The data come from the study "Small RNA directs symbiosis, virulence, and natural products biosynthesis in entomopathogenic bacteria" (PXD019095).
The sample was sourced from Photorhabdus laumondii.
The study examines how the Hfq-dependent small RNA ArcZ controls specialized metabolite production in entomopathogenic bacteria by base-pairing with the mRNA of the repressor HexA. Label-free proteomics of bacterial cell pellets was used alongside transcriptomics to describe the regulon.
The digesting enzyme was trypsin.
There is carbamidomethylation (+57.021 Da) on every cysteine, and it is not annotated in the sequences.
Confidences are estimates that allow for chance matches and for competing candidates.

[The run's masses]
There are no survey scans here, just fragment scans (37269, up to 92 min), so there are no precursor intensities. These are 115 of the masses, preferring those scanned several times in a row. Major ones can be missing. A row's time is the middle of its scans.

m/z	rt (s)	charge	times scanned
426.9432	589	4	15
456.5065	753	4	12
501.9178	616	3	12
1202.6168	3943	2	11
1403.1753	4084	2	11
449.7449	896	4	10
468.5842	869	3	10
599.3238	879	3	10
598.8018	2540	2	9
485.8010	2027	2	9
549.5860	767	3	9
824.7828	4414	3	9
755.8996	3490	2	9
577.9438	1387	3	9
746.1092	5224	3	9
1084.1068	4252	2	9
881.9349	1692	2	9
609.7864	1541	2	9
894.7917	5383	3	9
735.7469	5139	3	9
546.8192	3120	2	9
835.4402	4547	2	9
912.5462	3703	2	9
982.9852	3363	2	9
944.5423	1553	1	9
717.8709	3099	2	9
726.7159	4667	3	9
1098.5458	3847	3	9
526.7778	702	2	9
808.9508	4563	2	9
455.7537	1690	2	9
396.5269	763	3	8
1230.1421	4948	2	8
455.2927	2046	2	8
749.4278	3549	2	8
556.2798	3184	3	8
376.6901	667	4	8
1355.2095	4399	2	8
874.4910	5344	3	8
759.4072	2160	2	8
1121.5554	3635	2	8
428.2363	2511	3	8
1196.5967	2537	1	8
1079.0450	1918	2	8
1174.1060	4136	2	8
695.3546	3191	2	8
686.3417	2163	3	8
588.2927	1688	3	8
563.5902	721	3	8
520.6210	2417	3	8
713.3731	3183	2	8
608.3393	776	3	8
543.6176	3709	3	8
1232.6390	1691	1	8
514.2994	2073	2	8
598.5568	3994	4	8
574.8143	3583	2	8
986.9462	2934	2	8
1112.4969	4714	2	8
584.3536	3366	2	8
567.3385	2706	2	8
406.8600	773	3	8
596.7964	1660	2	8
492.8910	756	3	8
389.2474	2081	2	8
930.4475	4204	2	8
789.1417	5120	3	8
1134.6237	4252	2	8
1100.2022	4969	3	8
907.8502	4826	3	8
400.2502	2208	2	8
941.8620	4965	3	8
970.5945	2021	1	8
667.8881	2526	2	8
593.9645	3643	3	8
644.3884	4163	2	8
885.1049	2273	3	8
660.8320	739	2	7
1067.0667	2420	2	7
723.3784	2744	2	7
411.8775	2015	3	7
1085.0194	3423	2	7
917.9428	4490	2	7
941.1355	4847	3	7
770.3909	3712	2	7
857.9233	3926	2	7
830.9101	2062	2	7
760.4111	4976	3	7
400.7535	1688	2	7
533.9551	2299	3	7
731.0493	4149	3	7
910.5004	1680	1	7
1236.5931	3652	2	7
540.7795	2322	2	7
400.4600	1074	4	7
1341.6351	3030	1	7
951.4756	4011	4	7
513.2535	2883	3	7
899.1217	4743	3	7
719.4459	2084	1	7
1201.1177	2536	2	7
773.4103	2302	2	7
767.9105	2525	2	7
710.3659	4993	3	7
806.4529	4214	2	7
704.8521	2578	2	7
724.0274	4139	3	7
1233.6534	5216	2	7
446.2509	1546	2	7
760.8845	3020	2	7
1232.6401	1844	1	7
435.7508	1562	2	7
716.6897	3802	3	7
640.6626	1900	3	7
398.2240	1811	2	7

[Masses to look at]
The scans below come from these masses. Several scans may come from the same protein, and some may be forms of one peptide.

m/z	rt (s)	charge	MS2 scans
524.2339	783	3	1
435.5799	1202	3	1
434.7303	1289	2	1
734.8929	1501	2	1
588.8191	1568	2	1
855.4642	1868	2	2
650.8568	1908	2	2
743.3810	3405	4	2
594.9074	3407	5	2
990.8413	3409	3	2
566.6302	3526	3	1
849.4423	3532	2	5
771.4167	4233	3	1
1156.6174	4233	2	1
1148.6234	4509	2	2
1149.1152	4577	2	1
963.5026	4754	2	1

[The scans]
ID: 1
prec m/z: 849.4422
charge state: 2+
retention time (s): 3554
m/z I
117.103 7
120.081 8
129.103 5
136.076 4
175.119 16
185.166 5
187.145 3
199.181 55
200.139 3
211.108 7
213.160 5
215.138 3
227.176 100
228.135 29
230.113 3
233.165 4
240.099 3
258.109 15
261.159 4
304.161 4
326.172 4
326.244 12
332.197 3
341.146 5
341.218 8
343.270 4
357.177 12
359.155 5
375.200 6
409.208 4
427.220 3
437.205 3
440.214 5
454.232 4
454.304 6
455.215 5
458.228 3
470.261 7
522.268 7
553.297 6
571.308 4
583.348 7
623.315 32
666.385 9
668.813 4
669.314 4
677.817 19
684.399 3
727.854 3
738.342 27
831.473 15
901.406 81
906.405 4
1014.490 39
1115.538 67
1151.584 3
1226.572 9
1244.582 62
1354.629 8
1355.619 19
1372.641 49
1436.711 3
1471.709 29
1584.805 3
Top candidate: ILVQETIYDTFAER [confident]
From: Succinate-semialdehyde dehydrogenase (GPY51_03460, A0A6L9JMJ0)
Fragment ions: y1 = 175.119, y2 = 304.161, y3 = 375.200, y4 = 522.268, y5 = 623.315, y6 = 738.342, y7 = 901.406, y8 = 1014.490, y9 = 1115.538, y10 = 1244.582, y11 = 1372.641, y12 = 1471.709, y13 = 1584.805, b2 = 227.176, b3 = 326.244, b4 = 454.304, b5 = 583.348, b6 = 684.399, y10-H2O = 1226.572, y11-H2O = 1354.629, y11-NH3 = 1355.619, y11-H2O^2 = 677.817, b6-H2O = 666.385, a2 = 199.181, internal LV-CO = 185.166, internal TI-CO = 187.145, internal VQ-CO = 200.139, internal LV = 213.160, internal TI = 215.138, internal VQ = 228.135, internal QE-CO = 230.113, internal QE-H2O = 240.099, internal QE = 258.109, internal QET-H2O = 341.146, internal LVQ = 341.218, internal VQE = 357.177, internal QET = 359.155, internal VQET = 458.228, internal LVQE = 470.261, F immonium = 120.081, Y immonium = 136.076

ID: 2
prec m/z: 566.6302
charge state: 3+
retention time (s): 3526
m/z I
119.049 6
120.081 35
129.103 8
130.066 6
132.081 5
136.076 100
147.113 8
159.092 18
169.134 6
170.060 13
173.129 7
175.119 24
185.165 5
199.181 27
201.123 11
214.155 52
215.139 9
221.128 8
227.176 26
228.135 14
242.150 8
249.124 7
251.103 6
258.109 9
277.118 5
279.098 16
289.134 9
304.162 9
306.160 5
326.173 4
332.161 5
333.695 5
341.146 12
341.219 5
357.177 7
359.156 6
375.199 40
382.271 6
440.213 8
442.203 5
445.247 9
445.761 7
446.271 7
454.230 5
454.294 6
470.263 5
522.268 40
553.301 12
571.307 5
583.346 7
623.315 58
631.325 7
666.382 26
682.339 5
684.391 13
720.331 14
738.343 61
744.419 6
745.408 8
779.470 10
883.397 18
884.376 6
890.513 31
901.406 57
The same neutral mass as scan 1, in a different charge state and at about the same time. Shared peaks include scan 1's b6, y1, y2, y3, y4, y5, y6 and y7.
Top candidate: ILVQETIYDTFAER [confident]
From: Succinate-semialdehyde dehydrogenase (GPY51_03460, A0A6L9JMJ0)
Fragment ions: y1 = 175.119, y2 = 304.162, y3 = 375.199, y4 = 522.268, y5 = 623.315, y6 = 738.343, y7 = 901.406, b2 = 227.176, b5 = 583.346, b6 = 684.391, y6-H2O = 720.331, y7-H2O = 883.397, y7-NH3 = 884.376, y7-H2O^2 = 442.203, b6-H2O = 666.382, b7-H2O = 779.470, a2 = 199.181, internal TI = 215.139, internal TF-CO = 221.128, internal VQ = 228.135, internal TF = 249.124, internal YD-CO = 251.103, internal QE = 258.109, internal YD = 279.098, internal QET-H2O = 341.146, internal LVQ = 341.219, internal VQE = 357.177, internal QET = 359.156, internal LVQE = 470.263, F immonium = 120.081, Y immonium = 136.076

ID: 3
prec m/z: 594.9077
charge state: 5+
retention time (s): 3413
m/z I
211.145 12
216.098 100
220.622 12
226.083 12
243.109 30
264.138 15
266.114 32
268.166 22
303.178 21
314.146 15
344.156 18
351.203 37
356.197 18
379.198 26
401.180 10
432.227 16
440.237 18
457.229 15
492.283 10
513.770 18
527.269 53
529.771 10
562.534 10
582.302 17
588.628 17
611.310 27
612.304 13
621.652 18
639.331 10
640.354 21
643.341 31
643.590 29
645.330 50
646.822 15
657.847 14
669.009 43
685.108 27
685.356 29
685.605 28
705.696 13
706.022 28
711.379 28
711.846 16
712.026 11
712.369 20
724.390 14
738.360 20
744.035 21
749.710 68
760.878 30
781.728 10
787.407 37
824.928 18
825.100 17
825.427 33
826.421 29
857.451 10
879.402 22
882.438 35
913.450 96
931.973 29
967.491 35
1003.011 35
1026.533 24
Top candidate: SQQGPLINQAAVDKVEEHISDAISHGAR [confident]
From: Succinate-semialdehyde dehydrogenase (GPY51_03460, A0A6L9JMJ0)
Fragment ions: y3 = 303.178, y4 = 440.237, y4^2 = 220.622, y5 = 527.269, y5^2 = 264.138, y6 = 640.354, y7^2 = 356.197, y8 = 826.421, y9 = 913.450, y9^2 = 457.229, y10 = 1026.533, y10^2 = 513.770, y11^2 = 582.302, y12^2 = 646.822, y14^2 = 760.878, y15^2 = 824.928, y16^2 = 882.438, y16^3 = 588.628, y17^2 = 931.973, y17^3 = 621.652, y18^2 = 967.491, y18^3 = 645.330, y19^2 = 1003.011, y19^3 = 669.009, y21^3 = 749.710, y22^3 = 787.407, y23^3 = 825.100, y24^3 = 857.451, b2 = 216.098, b3 = 344.156, b4 = 401.180, b6 = 611.310, internal PL = 211.145, internal NQ = 243.109, internal GPL = 268.166, internal QQG = 314.146, b6 M+1 = 612.304, y23^3 M+1 = 825.427

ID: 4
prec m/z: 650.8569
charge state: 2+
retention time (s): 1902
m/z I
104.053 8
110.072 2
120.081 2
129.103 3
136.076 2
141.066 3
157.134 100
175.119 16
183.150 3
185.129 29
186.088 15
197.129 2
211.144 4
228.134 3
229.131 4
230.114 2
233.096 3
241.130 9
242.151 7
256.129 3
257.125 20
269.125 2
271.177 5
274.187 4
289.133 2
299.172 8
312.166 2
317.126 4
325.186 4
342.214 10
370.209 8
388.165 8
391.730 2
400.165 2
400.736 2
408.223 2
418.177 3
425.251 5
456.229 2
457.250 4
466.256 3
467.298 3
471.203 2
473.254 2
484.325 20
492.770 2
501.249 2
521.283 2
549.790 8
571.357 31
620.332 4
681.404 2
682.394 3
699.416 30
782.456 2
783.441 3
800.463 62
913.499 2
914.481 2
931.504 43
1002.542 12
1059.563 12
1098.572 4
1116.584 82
Top candidate: AIGGAMTQSPIVR [confident]
From: Succinate-semialdehyde dehydrogenase (GPY51_03460, A0A6L9JMJ0)
Fragment ions: y1 = 175.119, y2 = 274.187, y4 = 484.325, y5 = 571.357, y6 = 699.416, y7 = 800.463, y7^2 = 400.736, y8 = 931.504, y8^2 = 466.256, y9 = 1002.542, y10 = 1059.563, y11 = 1116.584, b2 = 185.129, b3 = 242.151, b4 = 299.172, b5 = 370.209, b6 = 501.249, y4-NH3 = 467.298, y6-H2O = 681.404, y6-NH3 = 682.394, y7-H2O = 782.456, y7-NH3 = 783.441, y7-H2O^2 = 391.730, y8-H2O = 913.499, y8-NH3 = 914.481, y8-H2O^2 = 457.250, y9-H2O^2 = 492.770, y10-H2O^2 = 521.283, y11-H2O = 1098.572, y11-H2O^2 = 549.790, a2 = 157.134, a4 = 271.177, a5 = 342.214, a6 = 473.254, internal PI-CO = 183.150, internal GGA = 186.088, internal PI = 211.144, internal IGG = 228.134, internal TQ = 230.114, internal MT = 233.096, internal GGAM = 317.126, M immonium = 104.053

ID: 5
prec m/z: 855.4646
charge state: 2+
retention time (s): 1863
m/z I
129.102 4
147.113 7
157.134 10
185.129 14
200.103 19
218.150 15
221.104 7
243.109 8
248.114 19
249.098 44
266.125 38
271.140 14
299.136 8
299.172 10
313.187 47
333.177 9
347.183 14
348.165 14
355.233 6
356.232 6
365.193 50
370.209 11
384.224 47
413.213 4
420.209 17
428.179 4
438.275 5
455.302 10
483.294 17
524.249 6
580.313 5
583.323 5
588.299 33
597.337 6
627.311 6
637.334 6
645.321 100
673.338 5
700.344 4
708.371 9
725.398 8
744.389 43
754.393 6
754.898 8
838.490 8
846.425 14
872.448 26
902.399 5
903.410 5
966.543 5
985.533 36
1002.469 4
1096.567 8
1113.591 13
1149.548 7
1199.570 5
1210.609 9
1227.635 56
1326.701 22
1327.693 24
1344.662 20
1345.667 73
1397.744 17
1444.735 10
Top candidate: LAQAVNQLQVGPASDAK [confident]
From: Succinate-semialdehyde dehydrogenase (GPY51_03460, A0A6L9JMJ0)
Fragment ions: y1 = 147.113, y2 = 218.150, y3 = 333.177, y4 = 420.209, y6 = 588.299, y7 = 645.321, y8 = 744.389, y9 = 872.448, y10 = 985.533, y11 = 1113.591, y12 = 1227.635, y13 = 1326.701, y14 = 1397.744, b2 = 185.129, b3 = 313.187, b4 = 384.224, b5 = 483.294, b6 = 597.337, b7 = 725.398, b9 = 966.543, y1-H2O = 129.102, y7-H2O = 627.311, y11-NH3 = 1096.567, y12-NH3 = 1210.609, y15-H2O^2 = 754.393, b6-NH3 = 580.313, b7-NH3 = 708.371, a2 = 157.134, a4 = 356.232, a5 = 455.302, internal AQ = 200.103, internal NQ = 243.109, internal AQA = 271.140, internal QAV = 299.172, internal QLQ = 370.209, internal QAVN = 413.213, y15-H2O^2 M+1 = 754.898, y13 M+1 = 1327.693
Probable second peptide in the scan: QHVPVFVSDEMVGHK, charge 2, m/z 854.93; its peaks: b2 = 266.125, b3 = 365.193, y6 = 700.344, y8 = 902.399, y12 = 1344.662

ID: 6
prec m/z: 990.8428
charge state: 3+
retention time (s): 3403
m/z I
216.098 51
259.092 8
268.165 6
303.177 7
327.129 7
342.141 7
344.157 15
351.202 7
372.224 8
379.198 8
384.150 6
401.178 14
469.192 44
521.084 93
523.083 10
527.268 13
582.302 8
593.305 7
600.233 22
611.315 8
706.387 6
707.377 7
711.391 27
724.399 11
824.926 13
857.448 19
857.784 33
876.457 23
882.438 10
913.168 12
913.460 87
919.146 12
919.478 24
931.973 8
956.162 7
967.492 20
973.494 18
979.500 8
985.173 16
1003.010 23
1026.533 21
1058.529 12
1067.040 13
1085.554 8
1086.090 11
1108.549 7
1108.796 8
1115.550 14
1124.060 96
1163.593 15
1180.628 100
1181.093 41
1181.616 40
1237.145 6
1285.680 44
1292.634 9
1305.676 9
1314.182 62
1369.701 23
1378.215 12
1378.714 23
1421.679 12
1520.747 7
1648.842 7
The same neutral mass as scan 3, in a different charge state and at about the same time. The peaks in common include scan 3's y5, y10, y11^2, y15^2, y16^2, y17^2, y18^2 and y19^2.
Top candidate: SQQGPLINQAAVDKVEEHISDAISHGAR [confident]
From: Succinate-semialdehyde dehydrogenase (GPY51_03460, A0A6L9JMJ0)
Fragment ions: y3 = 303.177, y5 = 527.268, y7 = 711.391, y10 = 1026.533, y11 = 1163.593, y11^2 = 582.302, y12 = 1292.634, y13 = 1421.679, y14 = 1520.747, y15 = 1648.842, y15^2 = 824.926, y16^2 = 882.438, y17^2 = 931.973, y18^2 = 967.492, y19^2 = 1003.010, y20^2 = 1067.040, y21^2 = 1124.060, y23^2 = 1237.145, y24^2 = 1285.680, y25^2 = 1314.182, y25^3 = 876.457, y26^2 = 1378.215, y26^3 = 919.146, b2 = 216.098, b3 = 344.157, b4 = 401.178, b6 = 611.315, b7 = 724.399, y20-NH3^2 = 1058.529, y21-NH3^2 = 1115.550, y26-NH3^2 = 1369.701, b3-NH3 = 327.129, b4-NH3 = 384.150, b6-H2O = 593.305, b7-H2O = 706.387, b7-NH3 = 707.377, prec-NH3^3 = 985.173, internal EE = 259.092, internal GPL = 268.165, y26^3 M+1 = 919.478, y26^2 M+1 = 1378.714

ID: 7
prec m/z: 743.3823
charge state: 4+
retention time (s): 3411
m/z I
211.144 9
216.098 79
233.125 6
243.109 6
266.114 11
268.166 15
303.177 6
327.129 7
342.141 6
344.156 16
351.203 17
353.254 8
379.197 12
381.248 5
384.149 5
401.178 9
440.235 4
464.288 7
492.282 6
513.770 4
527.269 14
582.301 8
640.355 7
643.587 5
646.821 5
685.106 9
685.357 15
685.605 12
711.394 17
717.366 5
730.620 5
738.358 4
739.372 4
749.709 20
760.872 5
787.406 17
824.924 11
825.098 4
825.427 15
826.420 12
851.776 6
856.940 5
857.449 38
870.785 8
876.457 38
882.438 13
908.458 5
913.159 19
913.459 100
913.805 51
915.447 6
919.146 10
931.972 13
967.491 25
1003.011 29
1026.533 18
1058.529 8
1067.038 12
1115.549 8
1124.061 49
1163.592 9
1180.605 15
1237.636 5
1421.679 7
Same neutral mass as scan 3, in a different charge state and at about the same time. Shared peaks include that scan's y16^2, y17^2, y18^2, y19^2, y21^3, y22^3, y23^3 and y24^3.
Top candidate: SQQGPLINQAAVDKVEEHISDAISHGAR [confident]
From: Succinate-semialdehyde dehydrogenase (GPY51_03460, A0A6L9JMJ0)
Fragment ions: y3 = 303.177, y4 = 440.235, y5 = 527.269, y6 = 640.355, y7 = 711.394, y8 = 826.420, y10 = 1026.533, y10^2 = 513.770, y11 = 1163.592, y11^2 = 582.301, y12^2 = 646.821, y13 = 1421.679, y14^2 = 760.872, y15^2 = 824.924, y16^2 = 882.438, y17^2 = 931.972, y18^2 = 967.491, y19^2 = 1003.011, y20^2 = 1067.038, y21^2 = 1124.061, y21^3 = 749.709, y22^2 = 1180.605, y22^3 = 787.406, y23^3 = 825.098, y24^3 = 857.449, y25^3 = 876.457, y26^3 = 919.146, b2 = 216.098, b3 = 344.156, b4 = 401.178, y20-NH3^2 = 1058.529, y21-NH3^2 = 1115.549, b3-NH3 = 327.129, b4-NH3 = 384.149, b14-NH3^2 = 717.366, internal PL = 211.144, internal NQ = 243.109, internal GPL = 268.166, internal GPLI = 381.248, y15^2 M+1 = 825.427

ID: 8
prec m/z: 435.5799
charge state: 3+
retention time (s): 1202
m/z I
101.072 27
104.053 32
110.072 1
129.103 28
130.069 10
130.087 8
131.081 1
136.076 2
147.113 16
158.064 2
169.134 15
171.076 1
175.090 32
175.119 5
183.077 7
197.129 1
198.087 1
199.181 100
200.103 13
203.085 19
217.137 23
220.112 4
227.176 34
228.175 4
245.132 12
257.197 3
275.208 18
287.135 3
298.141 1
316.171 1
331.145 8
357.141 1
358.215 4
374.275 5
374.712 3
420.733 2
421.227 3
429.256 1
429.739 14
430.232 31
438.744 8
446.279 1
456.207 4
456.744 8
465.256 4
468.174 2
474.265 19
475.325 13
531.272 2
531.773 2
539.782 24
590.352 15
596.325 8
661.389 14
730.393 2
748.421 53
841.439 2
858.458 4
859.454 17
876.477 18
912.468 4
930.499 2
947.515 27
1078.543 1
Top candidate: LLMAQSADTVKK [confident]
From: Succinate-semialdehyde dehydrogenase (GPY51_03460, A0A6L9JMJ0)
Fragment ions: y1 = 147.113, y2 = 275.208, y3 = 374.275, y4 = 475.325, y5 = 590.352, y6 = 661.389, y7 = 748.421, y7^2 = 374.712, y8 = 876.477, y8^2 = 438.744, y9 = 947.515, y9^2 = 474.265, y10^2 = 539.782, y11^2 = 596.325, b2 = 227.176, b3 = 358.215, b4 = 429.256, y1-H2O = 129.103, y1-NH3 = 130.087, y2-H2O = 257.197, y8-NH3 = 859.454, y8-H2O^2 = 429.739, y8-NH3^2 = 430.232, y9-NH3 = 930.499, y9-H2O^2 = 465.256, y10-NH3^2 = 531.272, a2 = 199.181, internal MA-CO = 175.090, internal AQ = 200.103, internal MA = 203.085, internal LM-CO = 217.137, internal VK = 228.175, internal LM = 245.132, internal AQS = 287.135, internal LMA = 316.171, internal MAQ = 331.145, Q immonium = 101.072, M immonium = 104.053, y10-NH3^2 M+1 = 531.773

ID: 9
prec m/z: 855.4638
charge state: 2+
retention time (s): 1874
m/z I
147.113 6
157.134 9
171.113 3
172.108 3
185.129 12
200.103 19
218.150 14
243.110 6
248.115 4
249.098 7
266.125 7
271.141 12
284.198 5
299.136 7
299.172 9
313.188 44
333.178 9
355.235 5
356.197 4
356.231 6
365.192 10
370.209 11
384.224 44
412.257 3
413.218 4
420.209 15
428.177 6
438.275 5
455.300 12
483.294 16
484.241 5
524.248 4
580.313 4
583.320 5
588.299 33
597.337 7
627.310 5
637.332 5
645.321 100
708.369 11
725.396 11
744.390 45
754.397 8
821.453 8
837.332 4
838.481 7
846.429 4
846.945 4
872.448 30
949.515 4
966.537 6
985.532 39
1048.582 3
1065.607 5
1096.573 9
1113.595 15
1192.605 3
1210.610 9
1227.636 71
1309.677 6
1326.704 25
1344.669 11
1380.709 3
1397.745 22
The same precursor as scan 5 and at about the same time. The peaks in common include scan 5's y7, y8, y9, y10, y11, y12, y13 and y14.
Top candidate: LAQAVNQLQVGPASDAK [confident]
From: Succinate-semialdehyde dehydrogenase (GPY51_03460, A0A6L9JMJ0)
Fragment ions: y1 = 147.113, y2 = 218.150, y3 = 333.178, y4 = 420.209, y6 = 588.299, y7 = 645.321, y8 = 744.390, y9 = 872.448, y10 = 985.532, y11 = 1113.595, y12 = 1227.636, y13 = 1326.704, y14 = 1397.745, b2 = 185.129, b3 = 313.188, b4 = 384.224, b5 = 483.294, b6 = 597.337, b7 = 725.396, b8 = 838.481, b9 = 966.537, b10 = 1065.607, y7-H2O = 627.310, y11-NH3 = 1096.573, y12-NH3 = 1210.610, y13-NH3 = 1309.677, y14-NH3 = 1380.709, y15-H2O^2 = 754.397, b6-NH3 = 580.313, b7-NH3 = 708.369, b8-NH3 = 821.453, b9-NH3 = 949.515, b10-NH3 = 1048.582, a2 = 157.134, a4 = 356.231, a5 = 455.300, prec-NH3^2 = 846.945, internal AV = 171.113, internal AQ-CO = 172.108, internal AQ = 200.103, internal NQ = 243.110, internal AQA = 271.141, internal QAV = 299.172, internal NQL = 356.197, internal QLQ = 370.209, internal QAVN = 413.218

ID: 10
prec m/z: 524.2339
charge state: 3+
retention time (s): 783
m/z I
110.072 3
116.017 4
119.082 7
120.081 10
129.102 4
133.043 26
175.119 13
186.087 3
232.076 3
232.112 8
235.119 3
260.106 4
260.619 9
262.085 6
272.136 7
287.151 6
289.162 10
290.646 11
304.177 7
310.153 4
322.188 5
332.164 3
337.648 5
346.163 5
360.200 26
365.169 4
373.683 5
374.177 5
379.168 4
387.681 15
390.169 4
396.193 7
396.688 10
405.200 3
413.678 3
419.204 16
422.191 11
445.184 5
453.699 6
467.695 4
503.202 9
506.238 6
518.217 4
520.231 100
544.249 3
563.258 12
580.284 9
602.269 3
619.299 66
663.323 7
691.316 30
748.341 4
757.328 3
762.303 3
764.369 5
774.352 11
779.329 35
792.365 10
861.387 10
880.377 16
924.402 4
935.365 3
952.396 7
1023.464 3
Top candidate: FRN(+0.98)SGQTCVCANR [confident]
From: Succinate-semialdehyde dehydrogenase (GPY51_03460, A0A6L9JMJ0)
Fragment ions: y1 = 175.119, y2 = 289.162, y3 = 360.200, y4 = 520.231, y4^2 = 260.619, y5 = 619.299, y5^2 = 310.153, y6 = 779.329, y6^2 = 390.169, y7 = 880.377, b2 = 304.177, b3 = 419.204, b4 = 506.238, b5 = 563.258, b6 = 691.316, b6^2 = 346.163, b7 = 792.365, b7^2 = 396.688, b8 = 952.396, y2-NH3 = 272.136, y4-NH3 = 503.202, y5-NH3 = 602.269, y6-NH3 = 762.303, b2-NH3 = 287.151, b6-NH3^2 = 337.648, b7-H2O = 774.352, b7-H2O^2 = 387.681, b8-NH3 = 935.365, b8-H2O^2 = 467.695, a6 = 663.323, a7 = 764.369, a8 = 924.402, internal GQ = 186.087, internal CA = 232.076, internal CV-CO = 232.112, internal CV = 260.106, internal TC = 262.085, internal VCAN = 445.184, F immonium = 120.081, C(cam) immonium = 133.043

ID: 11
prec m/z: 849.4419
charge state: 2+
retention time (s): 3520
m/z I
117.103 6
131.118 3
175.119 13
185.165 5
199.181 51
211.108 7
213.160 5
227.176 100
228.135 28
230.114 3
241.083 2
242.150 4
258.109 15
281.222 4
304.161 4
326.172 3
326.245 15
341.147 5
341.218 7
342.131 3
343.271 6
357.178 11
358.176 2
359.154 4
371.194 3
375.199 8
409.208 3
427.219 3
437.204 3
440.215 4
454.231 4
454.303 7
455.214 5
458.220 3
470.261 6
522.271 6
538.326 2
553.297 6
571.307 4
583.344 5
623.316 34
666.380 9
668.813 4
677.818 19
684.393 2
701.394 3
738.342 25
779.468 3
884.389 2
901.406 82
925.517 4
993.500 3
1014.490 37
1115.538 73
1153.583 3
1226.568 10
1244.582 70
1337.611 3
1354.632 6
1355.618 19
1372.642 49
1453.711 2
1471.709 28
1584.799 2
Same neutral mass as scan 2, in a different charge state and at about the same time. The peaks in common include that scan's b6, y1, y2, y3, y4, y5, y6 and y7.
Top candidate: ILVQETIYDTFAER [confident]
From: Succinate-semialdehyde dehydrogenase (GPY51_03460, A0A6L9JMJ0)
Fragment ions: y1 = 175.119, y2 = 304.161, y3 = 375.199, y4 = 522.271, y5 = 623.316, y6 = 738.342, y7 = 901.406, y8 = 1014.490, y9 = 1115.538, y10 = 1244.582, y11 = 1372.642, y12 = 1471.709, y13 = 1584.799, b2 = 227.176, b3 = 326.245, b4 = 454.303, b5 = 583.344, b6 = 684.393, y3-NH3 = 358.176, y10-H2O = 1226.568, y11-H2O = 1354.632, y11-NH3 = 1355.618, y11-H2O^2 = 677.818, b6-H2O = 666.380, b7-H2O = 779.468, a2 = 199.181, internal LV-CO = 185.165, internal LV = 213.160, internal VQ = 228.135, internal QE-CO = 230.114, internal QE = 258.109, internal QET-H2O = 341.147, internal LVQ = 341.218, internal VQE = 357.178, internal QET = 359.154, internal VQET = 458.220, internal LVQE = 470.261

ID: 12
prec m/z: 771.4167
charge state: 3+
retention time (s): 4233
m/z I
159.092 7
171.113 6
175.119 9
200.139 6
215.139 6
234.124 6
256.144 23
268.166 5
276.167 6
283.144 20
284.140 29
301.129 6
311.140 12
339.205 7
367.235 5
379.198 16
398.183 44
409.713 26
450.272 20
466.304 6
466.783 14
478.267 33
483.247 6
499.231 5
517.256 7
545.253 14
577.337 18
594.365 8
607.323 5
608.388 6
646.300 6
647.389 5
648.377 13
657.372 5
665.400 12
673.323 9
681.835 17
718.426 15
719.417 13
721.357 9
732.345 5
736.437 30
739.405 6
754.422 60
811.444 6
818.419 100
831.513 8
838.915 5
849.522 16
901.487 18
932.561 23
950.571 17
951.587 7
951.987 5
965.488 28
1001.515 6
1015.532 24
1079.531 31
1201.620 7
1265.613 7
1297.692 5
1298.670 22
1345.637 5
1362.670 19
Top candidate: QPIGVVAAITPWNFPNAM(+15.99)ITR [confident]
From: Succinate-semialdehyde dehydrogenase (GPY51_03460, A0A6L9JMJ0)
Fragment ions: y1 = 175.119, y2 = 276.167, y5 = 607.323, y7 = 818.419, y7^2 = 409.713, y8 = 965.488, y8^2 = 483.247, y9 = 1079.531, y10 = 1265.613, y11 = 1362.670, y11^2 = 681.835, b3 = 339.205, b6 = 594.365, b7 = 665.400, b8 = 736.437, b9 = 849.522, b10 = 950.571, y6-CH4SO = 657.372, y7-CH4SO = 754.422, y8-CH4SO = 901.487, y9-CH4SO = 1015.532, y10-CH4SO = 1201.620, y11-CH4SO = 1298.670, y11-NH3 = 1345.637, y11-NH3^2 = 673.323, b4-NH3 = 379.198, b5-NH3 = 478.267, b6-NH3 = 577.337, b7-H2O = 647.389, b7-NH3 = 648.377, b8-H2O = 718.426, b9-H2O = 831.513, b10-H2O = 932.561, internal IG = 171.113, internal IT = 215.139, internal PW-CO = 256.144, internal PIG = 268.166, internal PNA = 283.144, internal PW = 284.140, internal WN = 301.129, internal PIGV = 367.235, internal PWN = 398.183, internal PIGVV = 466.304, internal TPWN = 499.231, internal PWNF = 545.253, W immonium = 159.092, b8-H2O M+1 = 719.417, b10 M+1 = 951.587

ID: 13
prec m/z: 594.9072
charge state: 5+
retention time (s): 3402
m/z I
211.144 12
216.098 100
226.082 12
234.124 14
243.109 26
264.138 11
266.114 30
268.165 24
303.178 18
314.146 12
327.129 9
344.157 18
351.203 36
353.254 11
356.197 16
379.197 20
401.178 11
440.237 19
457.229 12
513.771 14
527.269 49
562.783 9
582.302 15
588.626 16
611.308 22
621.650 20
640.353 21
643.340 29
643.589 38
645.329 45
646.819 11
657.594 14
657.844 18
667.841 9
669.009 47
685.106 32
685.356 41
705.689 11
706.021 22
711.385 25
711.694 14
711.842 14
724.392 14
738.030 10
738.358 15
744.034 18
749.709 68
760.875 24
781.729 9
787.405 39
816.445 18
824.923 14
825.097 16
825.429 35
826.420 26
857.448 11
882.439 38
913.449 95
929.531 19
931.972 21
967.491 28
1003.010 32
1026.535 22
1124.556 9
The same neutral mass as scan 7, at another charge and at about the same time. The peaks in common include scan 7's y16^2, y17^2, y18^2, y19^2, y21^3, y22^3, y23^3 and y24^3.
Top candidate: SQQGPLINQAAVDKVEEHISDAISHGAR [confident]
From: Succinate-semialdehyde dehydrogenase (GPY51_03460, A0A6L9JMJ0)
Fragment ions: y3 = 303.178, y4 = 440.237, y5 = 527.269, y5^2 = 264.138, y6 = 640.353, y7 = 711.385, y7^2 = 356.197, y8 = 826.420, y9 = 913.449, y9^2 = 457.229, y10 = 1026.535, y10^2 = 513.771, y11^2 = 582.302, y12^2 = 646.819, y14^2 = 760.875, y15^2 = 824.923, y16^2 = 882.439, y16^3 = 588.626, y17^2 = 931.972, y17^3 = 621.650, y18^2 = 967.491, y18^3 = 645.329, y19^2 = 1003.010, y19^3 = 669.009, y20^3 = 711.694, y21^3 = 749.709, y22^3 = 787.405, y23^3 = 825.097, y24^3 = 857.448, b2 = 216.098, b3 = 344.157, b4 = 401.178, b3-NH3 = 327.129, internal PL = 211.144, internal NQ = 243.109, internal GPL = 268.165, internal QQG = 314.146, y23^3 M+1 = 825.429

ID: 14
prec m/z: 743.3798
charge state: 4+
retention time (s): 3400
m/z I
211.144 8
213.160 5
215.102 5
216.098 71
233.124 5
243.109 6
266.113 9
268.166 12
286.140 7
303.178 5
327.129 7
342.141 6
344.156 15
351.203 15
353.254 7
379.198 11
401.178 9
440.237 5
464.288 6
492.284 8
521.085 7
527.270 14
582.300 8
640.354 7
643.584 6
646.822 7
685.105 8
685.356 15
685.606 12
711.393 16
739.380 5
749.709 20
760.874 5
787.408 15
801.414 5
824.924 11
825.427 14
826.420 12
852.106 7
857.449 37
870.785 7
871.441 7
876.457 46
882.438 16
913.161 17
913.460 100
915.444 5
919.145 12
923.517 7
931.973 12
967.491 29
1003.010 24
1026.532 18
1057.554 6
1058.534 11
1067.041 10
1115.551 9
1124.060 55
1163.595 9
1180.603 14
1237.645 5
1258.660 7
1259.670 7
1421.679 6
The same neutral mass as scan 13, in a different charge state and at about the same time. Recurring here: scan 13's y15^2, y16^2, y17^2, y18^2, y19^2, y21^3, y22^3 and y24^3.
Top candidate: SQQGPLINQAAVDKVEEHISDAISHGAR [confident]
From: Succinate-semialdehyde dehydrogenase (GPY51_03460, A0A6L9JMJ0)
Fragment ions: y3 = 303.178, y4 = 440.237, y5 = 527.270, y6 = 640.354, y7 = 711.393, y8 = 826.420, y10 = 1026.532, y11 = 1163.595, y11^2 = 582.300, y12^2 = 646.822, y13 = 1421.679, y14^2 = 760.874, y15^2 = 824.924, y16^2 = 882.438, y17^2 = 931.973, y18^2 = 967.491, y19^2 = 1003.010, y20^2 = 1067.041, y21^2 = 1124.060, y21^3 = 749.709, y22^2 = 1180.603, y22^3 = 787.408, y24^3 = 857.449, y25^3 = 876.457, y26^3 = 919.145, b2 = 216.098, b3 = 344.156, b4 = 401.178, y20-NH3^2 = 1058.534, y21-NH3^2 = 1115.551, b3-NH3 = 327.129, internal PL = 211.144, internal VD = 215.102, internal NQ = 243.109, internal GPL = 268.166, internal AVD = 286.140, y15^2 M+1 = 825.427

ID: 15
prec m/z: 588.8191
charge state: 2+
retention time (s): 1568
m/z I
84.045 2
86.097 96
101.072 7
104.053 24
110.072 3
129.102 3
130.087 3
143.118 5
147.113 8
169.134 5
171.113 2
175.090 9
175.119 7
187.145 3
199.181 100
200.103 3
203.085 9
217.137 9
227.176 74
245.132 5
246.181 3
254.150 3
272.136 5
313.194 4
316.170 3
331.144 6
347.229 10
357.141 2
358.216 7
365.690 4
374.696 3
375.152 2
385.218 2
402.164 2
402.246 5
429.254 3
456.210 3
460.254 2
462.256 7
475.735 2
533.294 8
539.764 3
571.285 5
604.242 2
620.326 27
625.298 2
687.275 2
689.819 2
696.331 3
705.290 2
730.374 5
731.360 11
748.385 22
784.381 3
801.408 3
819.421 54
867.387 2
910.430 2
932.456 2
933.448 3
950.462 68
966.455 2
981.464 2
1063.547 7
Against scan 8, this peptide measures about 128.09 Da lighter. Recurring here: scan 8's b2, b3, b4 and y1. Moved by the same mass: scan 8's y3 to 246.181 (y2 here), y4 to 347.229 (y3 here), y5 to 462.256 (y4 here), y6 to 533.294 (y5 here), y7 to 620.326 (y6 here).
Top candidate: LLMAQSADTVK [confident]
From: Succinate-semialdehyde dehydrogenase (GPY51_03460, A0A6L9JMJ0)
Fragment ions: y1 = 147.113, y2 = 246.181, y3 = 347.229, y4 = 462.256, y5 = 533.294, y6 = 620.326, y7 = 748.385, y7^2 = 374.696, y8 = 819.421, y9 = 950.462, y9^2 = 475.735, y10 = 1063.547, b2 = 227.176, b3 = 358.216, b4 = 429.254, y1-H2O = 129.102, y1-NH3 = 130.087, y7-H2O = 730.374, y7-NH3 = 731.360, y7-H2O^2 = 365.690, y8-H2O = 801.408, y9-H2O = 932.456, a2 = 199.181, internal MA-CO = 175.090, internal AQ = 200.103, internal MA = 203.085, internal LM-CO = 217.137, internal LM = 245.132, internal LMA = 316.170, internal MAQ = 331.144, internal SADT = 375.152, internal QSAD = 402.164, Q-NH3 immonium = 84.045, L/I immonium = 86.097, Q immonium = 101.072, M immonium = 104.053, y9-H2O M+1 = 933.448

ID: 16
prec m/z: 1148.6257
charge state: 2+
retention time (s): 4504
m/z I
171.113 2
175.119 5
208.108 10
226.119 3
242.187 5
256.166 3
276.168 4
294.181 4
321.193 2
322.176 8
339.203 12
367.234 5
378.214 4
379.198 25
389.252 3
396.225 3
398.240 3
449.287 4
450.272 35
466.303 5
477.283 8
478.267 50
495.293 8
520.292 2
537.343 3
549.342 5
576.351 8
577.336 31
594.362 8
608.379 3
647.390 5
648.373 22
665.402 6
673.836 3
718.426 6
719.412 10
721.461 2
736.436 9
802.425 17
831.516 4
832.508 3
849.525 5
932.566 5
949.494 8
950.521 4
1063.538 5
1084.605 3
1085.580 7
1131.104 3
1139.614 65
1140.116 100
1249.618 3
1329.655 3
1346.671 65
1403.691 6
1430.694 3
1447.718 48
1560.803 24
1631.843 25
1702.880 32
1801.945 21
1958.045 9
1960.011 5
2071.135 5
Relative to scan 12, this peptide measures about 15.99 Da lighter. The peaks in common include that scan's b3, b6, b7, b8, b9, y1 and y2. Shifted by that mass: scan 12's y7 to 802.425, y8 to 949.494, y9 to 1063.538, y10 to 1249.618, y11 to 1346.671.
Top candidate: QPIGVVAAITPWNFPNAMITR [fairly confident]
From: Succinate-semialdehyde dehydrogenase (GPY51_03460, A0A6L9JMJ0)
Fragment ions: y1 = 175.119, y2 = 276.168, y3 = 389.252, y4 = 520.292, y7 = 802.425, y8 = 949.494, y9 = 1063.538, y10 = 1249.618, y11 = 1346.671, y11^2 = 673.836, y12 = 1447.718, y13 = 1560.803, y14 = 1631.843, y15 = 1702.880, y16 = 1801.945, y18 = 1958.045, y19 = 2071.135, b2 = 226.119, b3 = 339.203, b4 = 396.225, b5 = 495.293, b6 = 594.362, b7 = 665.402, b8 = 736.436, b9 = 849.525, y11-NH3 = 1329.655, y12-NH3 = 1430.694, b2-H2O = 208.108, b3-H2O = 321.193, b3-NH3 = 322.176, b4-H2O = 378.214, b4-NH3 = 379.198, b5-H2O = 477.283, b5-NH3 = 478.267, b6-H2O = 576.351, b6-NH3 = 577.336, b7-H2O = 647.390, b7-NH3 = 648.373, b8-H2O = 718.426, b8-NH3 = 719.412, b9-H2O = 831.516, b10-H2O = 932.566, prec-H2O^2 = 1139.614, prec-NH3^2 = 1140.116, internal IG = 171.113, internal GVV = 256.166, internal PIGV = 367.234, internal PIGVV = 466.303, internal PIGVVA = 537.343, b9-H2O M+1 = 832.508

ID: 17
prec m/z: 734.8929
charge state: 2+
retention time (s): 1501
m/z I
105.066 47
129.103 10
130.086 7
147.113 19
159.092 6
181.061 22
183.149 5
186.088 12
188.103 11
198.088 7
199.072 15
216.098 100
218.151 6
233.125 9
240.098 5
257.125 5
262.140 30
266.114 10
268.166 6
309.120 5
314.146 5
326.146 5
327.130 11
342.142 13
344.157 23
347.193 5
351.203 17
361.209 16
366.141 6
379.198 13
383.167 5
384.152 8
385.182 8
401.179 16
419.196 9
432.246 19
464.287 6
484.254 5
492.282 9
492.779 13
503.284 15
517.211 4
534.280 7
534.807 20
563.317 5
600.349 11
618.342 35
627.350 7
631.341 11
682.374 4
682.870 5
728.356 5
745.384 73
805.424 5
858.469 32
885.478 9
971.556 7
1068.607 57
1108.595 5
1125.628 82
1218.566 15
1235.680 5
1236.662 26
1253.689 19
Against scan 14, this peptide measures about 1501.72 Da lighter. Recurring here: that scan's b2, b3 and b4.
Top candidate: SQQGPLINQAAVDK [confident]
From: Succinate-semialdehyde dehydrogenase (GPY51_03460, A0A6L9JMJ0)
Fragment ions: y1 = 147.113, y2 = 262.140, y3 = 361.209, y4 = 432.246, y5 = 503.284, y6 = 631.341, y7 = 745.384, y8 = 858.469, y9 = 971.556, y10 = 1068.607, y10^2 = 534.807, y11 = 1125.628, y11^2 = 563.317, y12 = 1253.689, y12^2 = 627.350, b2 = 216.098, b3 = 344.157, b4 = 401.179, y1-H2O = 129.103, y1-NH3 = 130.086, y7-NH3 = 728.356, y12-H2O = 1235.680, y12-NH3 = 1236.662, y12-H2O^2 = 618.342, y13-H2O^2 = 682.374, b2-H2O = 198.088, b2-NH3 = 199.072, b3-H2O = 326.146, b3-NH3 = 327.130, b4-H2O = 383.167, b4-NH3 = 384.152, a2 = 188.103, internal QG = 186.088, internal QQ = 257.125, internal GPL = 268.166, internal QQG = 314.146, internal NQAA = 385.182, y13-H2O^2 M+1 = 682.870

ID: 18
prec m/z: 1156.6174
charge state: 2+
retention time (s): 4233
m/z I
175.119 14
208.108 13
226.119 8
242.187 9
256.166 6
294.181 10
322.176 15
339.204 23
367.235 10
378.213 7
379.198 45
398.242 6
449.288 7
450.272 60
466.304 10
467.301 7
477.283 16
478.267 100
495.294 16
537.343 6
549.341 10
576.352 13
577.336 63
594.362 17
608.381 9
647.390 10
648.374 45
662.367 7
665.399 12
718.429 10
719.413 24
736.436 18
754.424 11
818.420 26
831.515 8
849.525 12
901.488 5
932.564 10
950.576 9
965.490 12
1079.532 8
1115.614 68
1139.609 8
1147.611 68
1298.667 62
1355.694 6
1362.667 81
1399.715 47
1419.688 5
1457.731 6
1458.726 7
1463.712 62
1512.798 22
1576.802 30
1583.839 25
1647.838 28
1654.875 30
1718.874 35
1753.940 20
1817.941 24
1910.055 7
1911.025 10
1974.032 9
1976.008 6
The same neutral mass as scan 12, at another charge and at about the same time. Shared peaks include scan 12's b8, b9, b10, y1, y7, y8, y9 and y11.
Top candidate: QPIGVVAAITPWNFPNAM(+15.99)ITR [confident]
From: Succinate-semialdehyde dehydrogenase (GPY51_03460, A0A6L9JMJ0)
Fragment ions: y1 = 175.119, y7 = 818.420, y8 = 965.490, y9 = 1079.532, y11 = 1362.667, y12 = 1463.712, y13 = 1576.802, y14 = 1647.838, y15 = 1718.874, y16 = 1817.941, y18 = 1974.032, b2 = 226.119, b3 = 339.204, b5 = 495.294, b6 = 594.362, b7 = 665.399, b8 = 736.436, b9 = 849.525, b10 = 950.576, y7-CH4SO = 754.424, y8-CH4SO = 901.488, y11-CH4SO = 1298.667, y12-CH4SO = 1399.715, y13-CH4SO = 1512.798, y14-CH4SO = 1583.839, y15-CH4SO = 1654.875, y16-CH4SO = 1753.940, y18-CH4SO = 1910.055, b2-H2O = 208.108, b3-NH3 = 322.176, b4-H2O = 378.213, b4-NH3 = 379.198, b5-H2O = 477.283, b5-NH3 = 478.267, b6-H2O = 576.352, b6-NH3 = 577.336, b7-H2O = 647.390, b7-NH3 = 648.374, b8-H2O = 718.429, b8-NH3 = 719.413, b9-H2O = 831.515, b10-H2O = 932.564, a5 = 467.301, prec-H2O^2 = 1147.611, internal GVV = 256.166, internal PIGV = 367.235, internal PIGVV = 466.304, internal PIGVVA = 537.343

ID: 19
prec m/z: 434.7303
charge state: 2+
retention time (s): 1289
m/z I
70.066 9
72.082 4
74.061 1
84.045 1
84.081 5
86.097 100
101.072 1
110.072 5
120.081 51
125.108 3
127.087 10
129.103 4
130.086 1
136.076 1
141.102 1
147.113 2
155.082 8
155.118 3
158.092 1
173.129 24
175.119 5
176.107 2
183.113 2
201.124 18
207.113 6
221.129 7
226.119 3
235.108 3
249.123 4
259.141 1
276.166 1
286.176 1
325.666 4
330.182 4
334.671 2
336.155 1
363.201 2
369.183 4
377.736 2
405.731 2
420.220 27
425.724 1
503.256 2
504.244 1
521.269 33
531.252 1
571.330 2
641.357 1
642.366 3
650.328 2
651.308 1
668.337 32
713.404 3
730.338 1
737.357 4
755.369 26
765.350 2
Top candidate: LSFTGSTR [confident]
From: Succinate-semialdehyde dehydrogenase (GPY51_03460, A0A6L9JMJ0)
Fragment ions: y1 = 175.119, y2 = 276.166, y3 = 363.201, y4 = 420.220, y5 = 521.269, y6 = 668.337, y6^2 = 334.671, y7 = 755.369, b2 = 201.124, y1-NH3 = 158.092, y2-NH3 = 259.141, y5-H2O = 503.256, y5-NH3 = 504.244, y6-H2O = 650.328, y6-NH3 = 651.308, y6-H2O^2 = 325.666, y7-H2O = 737.357, y7-H2O^2 = 369.183, b2-H2O = 183.113, b3-H2O = 330.182, a2 = 173.129, prec-H2O^2 = 425.724, internal SF-CO = 207.113, internal FT-CO = 221.129, internal SF = 235.108, internal FT = 249.123, internal SFT = 336.155, T immonium = 74.061, L/I immonium = 86.097, F immonium = 120.081

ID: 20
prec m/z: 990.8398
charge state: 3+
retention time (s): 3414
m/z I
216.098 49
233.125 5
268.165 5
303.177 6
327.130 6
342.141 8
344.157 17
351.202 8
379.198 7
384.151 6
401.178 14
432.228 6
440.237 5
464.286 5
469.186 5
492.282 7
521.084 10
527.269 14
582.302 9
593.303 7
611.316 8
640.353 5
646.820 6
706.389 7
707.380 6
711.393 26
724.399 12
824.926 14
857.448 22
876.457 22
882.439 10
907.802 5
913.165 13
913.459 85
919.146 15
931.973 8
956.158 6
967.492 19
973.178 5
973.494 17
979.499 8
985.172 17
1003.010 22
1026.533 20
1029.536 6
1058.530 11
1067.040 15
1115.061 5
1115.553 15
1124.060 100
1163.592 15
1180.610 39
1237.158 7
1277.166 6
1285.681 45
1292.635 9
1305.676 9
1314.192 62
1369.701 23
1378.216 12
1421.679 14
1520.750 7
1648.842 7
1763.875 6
Same neutral mass as scan 13, in a different charge state and at about the same time. Shared peaks include scan 13's y10, y11^2, y12^2, y15^2, y16^2, y17^2, y18^2 and y19^2.
Top candidate: SQQGPLINQAAVDKVEEHISDAISHGAR [confident]
From: Succinate-semialdehyde dehydrogenase (GPY51_03460, A0A6L9JMJ0)
Fragment ions: y3 = 303.177, y4 = 440.237, y5 = 527.269, y6 = 640.353, y7 = 711.393, y9 = 913.459, y10 = 1026.533, y11 = 1163.592, y11^2 = 582.302, y12 = 1292.635, y12^2 = 646.820, y13 = 1421.679, y14 = 1520.750, y15 = 1648.842, y15^2 = 824.926, y16 = 1763.875, y16^2 = 882.439, y17^2 = 931.973, y18^2 = 967.492, y19^2 = 1003.010, y20^2 = 1067.040, y21^2 = 1124.060, y22^2 = 1180.610, y23^2 = 1237.158, y24^2 = 1285.681, y25^2 = 1314.192, y25^3 = 876.457, y26^2 = 1378.216, y26^3 = 919.146, b2 = 216.098, b3 = 344.157, b4 = 401.178, b6 = 611.316, b7 = 724.399, b19^2 = 1029.536, y20-NH3^2 = 1058.530, y21-H2O^2 = 1115.061, y21-NH3^2 = 1115.553, y24-NH3^2 = 1277.166, y26-NH3^2 = 1369.701, b3-NH3 = 327.130, b4-NH3 = 384.151, b6-H2O = 593.303, b7-H2O = 706.389, b7-NH3 = 707.380, prec-NH3^3 = 985.172, internal GPL = 268.165

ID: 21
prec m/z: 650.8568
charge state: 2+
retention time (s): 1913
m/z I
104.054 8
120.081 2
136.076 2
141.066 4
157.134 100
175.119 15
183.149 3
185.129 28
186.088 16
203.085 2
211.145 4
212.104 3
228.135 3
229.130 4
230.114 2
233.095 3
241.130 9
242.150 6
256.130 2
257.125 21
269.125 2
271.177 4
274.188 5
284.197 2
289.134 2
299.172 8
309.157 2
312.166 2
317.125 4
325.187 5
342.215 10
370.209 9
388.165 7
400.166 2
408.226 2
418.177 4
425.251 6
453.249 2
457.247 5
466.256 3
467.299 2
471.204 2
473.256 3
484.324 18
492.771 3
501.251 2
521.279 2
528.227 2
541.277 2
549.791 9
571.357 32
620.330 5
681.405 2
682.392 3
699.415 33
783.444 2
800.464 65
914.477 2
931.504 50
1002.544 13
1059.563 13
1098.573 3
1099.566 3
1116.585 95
Same precursor as scan 4 and at about the same time. Shared peaks include scan 4's y5, y6, y7, y8, y8^2, y9, y10 and y11.
Top candidate: AIGGAMTQSPIVR [confident]
From: Succinate-semialdehyde dehydrogenase (GPY51_03460, A0A6L9JMJ0)
Fragment ions: y1 = 175.119, y2 = 274.188, y4 = 484.324, y5 = 571.357, y6 = 699.415, y7 = 800.464, y8 = 931.504, y8^2 = 466.256, y9 = 1002.544, y10 = 1059.563, y11 = 1116.585, b2 = 185.129, b3 = 242.150, b4 = 299.172, b5 = 370.209, b6 = 501.251, y4-NH3 = 467.299, y6-H2O = 681.405, y6-NH3 = 682.392, y7-NH3 = 783.444, y8-NH3 = 914.477, y8-H2O^2 = 457.247, y9-H2O^2 = 492.771, y10-H2O^2 = 521.279, y11-H2O = 1098.573, y11-NH3 = 1099.566, y11-H2O^2 = 549.791, a2 = 157.134, a4 = 271.177, a5 = 342.215, a6 = 473.256, internal PI-CO = 183.149, internal GGA = 186.088, internal AM = 203.085, internal PI = 211.145, internal TQ-H2O = 212.104, internal IGG = 228.135, internal TQ = 230.114, internal MT = 233.095, internal GGAM = 317.125, M immonium = 104.054

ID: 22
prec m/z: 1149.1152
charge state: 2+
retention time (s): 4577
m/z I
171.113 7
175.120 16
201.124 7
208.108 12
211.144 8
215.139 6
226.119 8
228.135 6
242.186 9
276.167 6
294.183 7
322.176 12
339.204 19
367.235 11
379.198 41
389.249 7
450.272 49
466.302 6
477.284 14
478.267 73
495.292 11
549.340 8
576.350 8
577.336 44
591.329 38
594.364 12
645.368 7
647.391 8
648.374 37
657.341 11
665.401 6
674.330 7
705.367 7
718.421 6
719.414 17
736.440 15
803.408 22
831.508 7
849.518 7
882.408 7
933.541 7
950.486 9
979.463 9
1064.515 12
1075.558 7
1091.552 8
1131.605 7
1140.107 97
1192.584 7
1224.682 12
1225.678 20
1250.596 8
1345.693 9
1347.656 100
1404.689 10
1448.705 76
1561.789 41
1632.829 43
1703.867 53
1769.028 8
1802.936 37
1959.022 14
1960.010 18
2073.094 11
Relative to scan 16, the neutral mass is about 0.98 Da heavier. Shared peaks include that scan's b5, b6, b7, b8, b9, y1, y2 and y3. Moved by the same mass: scan 16's y7 to 803.408, y8 to 950.486, y9 to 1064.515, y10 to 1250.596, y11 to 1347.656.
Top candidate: QPIGVVAAITPWNFPN(+0.98)AMITR [confident]
From: Succinate-semialdehyde dehydrogenase (GPY51_03460, A0A6L9JMJ0)
Fragment ions: y1 = 175.120, y2 = 276.167, y3 = 389.249, y5 = 591.329, y7 = 803.408, y8 = 950.486, y9 = 1064.515, y10 = 1250.596, y11 = 1347.656, y11^2 = 674.330, y12 = 1448.705, y13 = 1561.789, y14 = 1632.829, y15 = 1703.867, y16 = 1802.936, y18 = 1959.022, b2 = 226.119, b3 = 339.204, b5 = 495.292, b6 = 594.364, b7 = 665.401, b8 = 736.440, b9 = 849.518, b2-H2O = 208.108, b3-NH3 = 322.176, b4-NH3 = 379.198, b5-H2O = 477.284, b5-NH3 = 478.267, b6-H2O = 576.350, b6-NH3 = 577.336, b7-H2O = 647.391, b7-NH3 = 648.374, b8-H2O = 718.421, b8-NH3 = 719.414, b9-H2O = 831.508, b10-NH3 = 933.541, prec-H2O^2 = 1140.107, internal IG = 171.113, internal PI = 211.144, internal IT = 215.139, internal PIGV = 367.235, internal PIGVV = 466.302, y18 M+1 = 1960.010

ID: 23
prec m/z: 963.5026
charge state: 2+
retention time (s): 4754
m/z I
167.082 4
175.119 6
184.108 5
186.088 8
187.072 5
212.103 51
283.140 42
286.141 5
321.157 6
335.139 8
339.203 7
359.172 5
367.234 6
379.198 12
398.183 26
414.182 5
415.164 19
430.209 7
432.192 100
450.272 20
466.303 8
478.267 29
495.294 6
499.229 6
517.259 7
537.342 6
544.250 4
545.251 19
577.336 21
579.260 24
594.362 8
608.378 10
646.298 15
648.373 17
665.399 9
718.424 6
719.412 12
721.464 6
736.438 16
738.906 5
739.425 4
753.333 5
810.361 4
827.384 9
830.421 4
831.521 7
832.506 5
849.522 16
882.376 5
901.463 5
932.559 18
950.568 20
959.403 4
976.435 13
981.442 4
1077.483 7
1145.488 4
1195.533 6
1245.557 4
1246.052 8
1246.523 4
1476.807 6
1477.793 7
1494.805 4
Compared with scan 16, this peptide measures about 370.25 Da lighter. The peaks in common include scan 16's b3, b5, b6, b7, b8 and b9. Moved by the same mass: scan 16's y8 to 579.260 (y5 here), y11 to 976.435 (y8 here), y12 to 1077.483 (y9 here).
Top candidate: QPIGVVAAITPWNFPNAM [confident]
From: Succinate-semialdehyde dehydrogenase (GPY51_03460, A0A6L9JMJ0)
Fragment ions: y3 = 335.139, y4 = 432.192, y5 = 579.260, y8 = 976.435, y9 = 1077.483, b3 = 339.203, b5 = 495.294, b6 = 594.362, b7 = 665.399, b8 = 736.438, b9 = 849.522, b10 = 950.568, b14 = 1494.805, y4-H2O = 414.182, y4-NH3 = 415.164, y8-NH3 = 959.403, b4-NH3 = 379.198, b5-NH3 = 478.267, b6-NH3 = 577.336, b7-NH3 = 648.373, b8-H2O = 718.424, b8-NH3 = 719.412, b10-H2O = 932.559, b14-H2O = 1476.807, b14-NH3 = 1477.793, internal PN-CO = 184.108, internal NA = 186.088, internal PN = 212.103, internal PNA = 283.140, internal NFP = 359.172, internal PIGV = 367.234, internal PWN = 398.183, internal FPNA = 430.209, internal PIGVV = 466.303, internal TPWN = 499.229, internal PIGVVA = 537.342, internal PWNF = 545.251

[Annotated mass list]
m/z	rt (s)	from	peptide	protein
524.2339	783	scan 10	FRN(+0.98)SGQTCVCANR	Succinate-semialdehyde dehydrogenase (A0A6L9JMJ0)
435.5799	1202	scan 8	LLMAQSADTVKK	Succinate-semialdehyde dehydrogenase (A0A6L9JMJ0)
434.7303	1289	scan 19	LSFTGSTR	Succinate-semialdehyde dehydrogenase (A0A6L9JMJ0)
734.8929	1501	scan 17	SQQGPLINQAAVDK	Succinate-semialdehyde dehydrogenase (A0A6L9JMJ0)
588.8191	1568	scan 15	LLMAQSADTVK	Succinate-semialdehyde dehydrogenase (A0A6L9JMJ0)
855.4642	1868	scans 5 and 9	LAQAVNQLQVGPASDAK	Succinate-semialdehyde dehydrogenase (A0A6L9JMJ0)
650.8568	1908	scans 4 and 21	AIGGAMTQSPIVR	Succinate-semialdehyde dehydrogenase (A0A6L9JMJ0)
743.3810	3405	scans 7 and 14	SQQGPLINQAAVDKVEEHISDAISHGAR	Succinate-semialdehyde dehydrogenase (A0A6L9JMJ0)
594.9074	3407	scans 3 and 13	SQQGPLINQAAVDKVEEHISDAISHGAR	Succinate-semialdehyde dehydrogenase (A0A6L9JMJ0)
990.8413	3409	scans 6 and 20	SQQGPLINQAAVDKVEEHISDAISHGAR	Succinate-semialdehyde dehydrogenase (A0A6L9JMJ0)
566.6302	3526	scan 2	ILVQETIYDTFAER	Succinate-semialdehyde dehydrogenase (A0A6L9JMJ0)
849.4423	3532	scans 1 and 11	ILVQETIYDTFAER	Succinate-semialdehyde dehydrogenase (A0A6L9JMJ0)
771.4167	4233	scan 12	QPIGVVAAITPWNFPNAM(+15.99)ITR	Succinate-semialdehyde dehydrogenase (A0A6L9JMJ0)
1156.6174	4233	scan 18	QPIGVVAAITPWNFPNAM(+15.99)ITR	Succinate-semialdehyde dehydrogenase (A0A6L9JMJ0)
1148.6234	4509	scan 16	QPIGVVAAITPWNFPNAMITR	Succinate-semialdehyde dehydrogenase (A0A6L9JMJ0)
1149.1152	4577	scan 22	QPIGVVAAITPWNFPN(+0.98)AMITR	Succinate-semialdehyde dehydrogenase (A0A6L9JMJ0)
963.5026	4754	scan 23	QPIGVVAAITPWNFPNAM	Succinate-semialdehyde dehydrogenase (A0A6L9JMJ0)

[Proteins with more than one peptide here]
- Scans 1, 2, 3, 4, 5, 6, 7, 8, 9, 10, 11, 12, 13, 14, 15, 16, 17, 18, 19, 20, 21, 22 and 23: 11 peptides of Succinate-semialdehyde dehydrogenase (GPY51_03460, A0A6L9JMJ0). These scans cover residues 146-166, 217-229, 231-238, 242-253 and 284-355 of its 490 residues.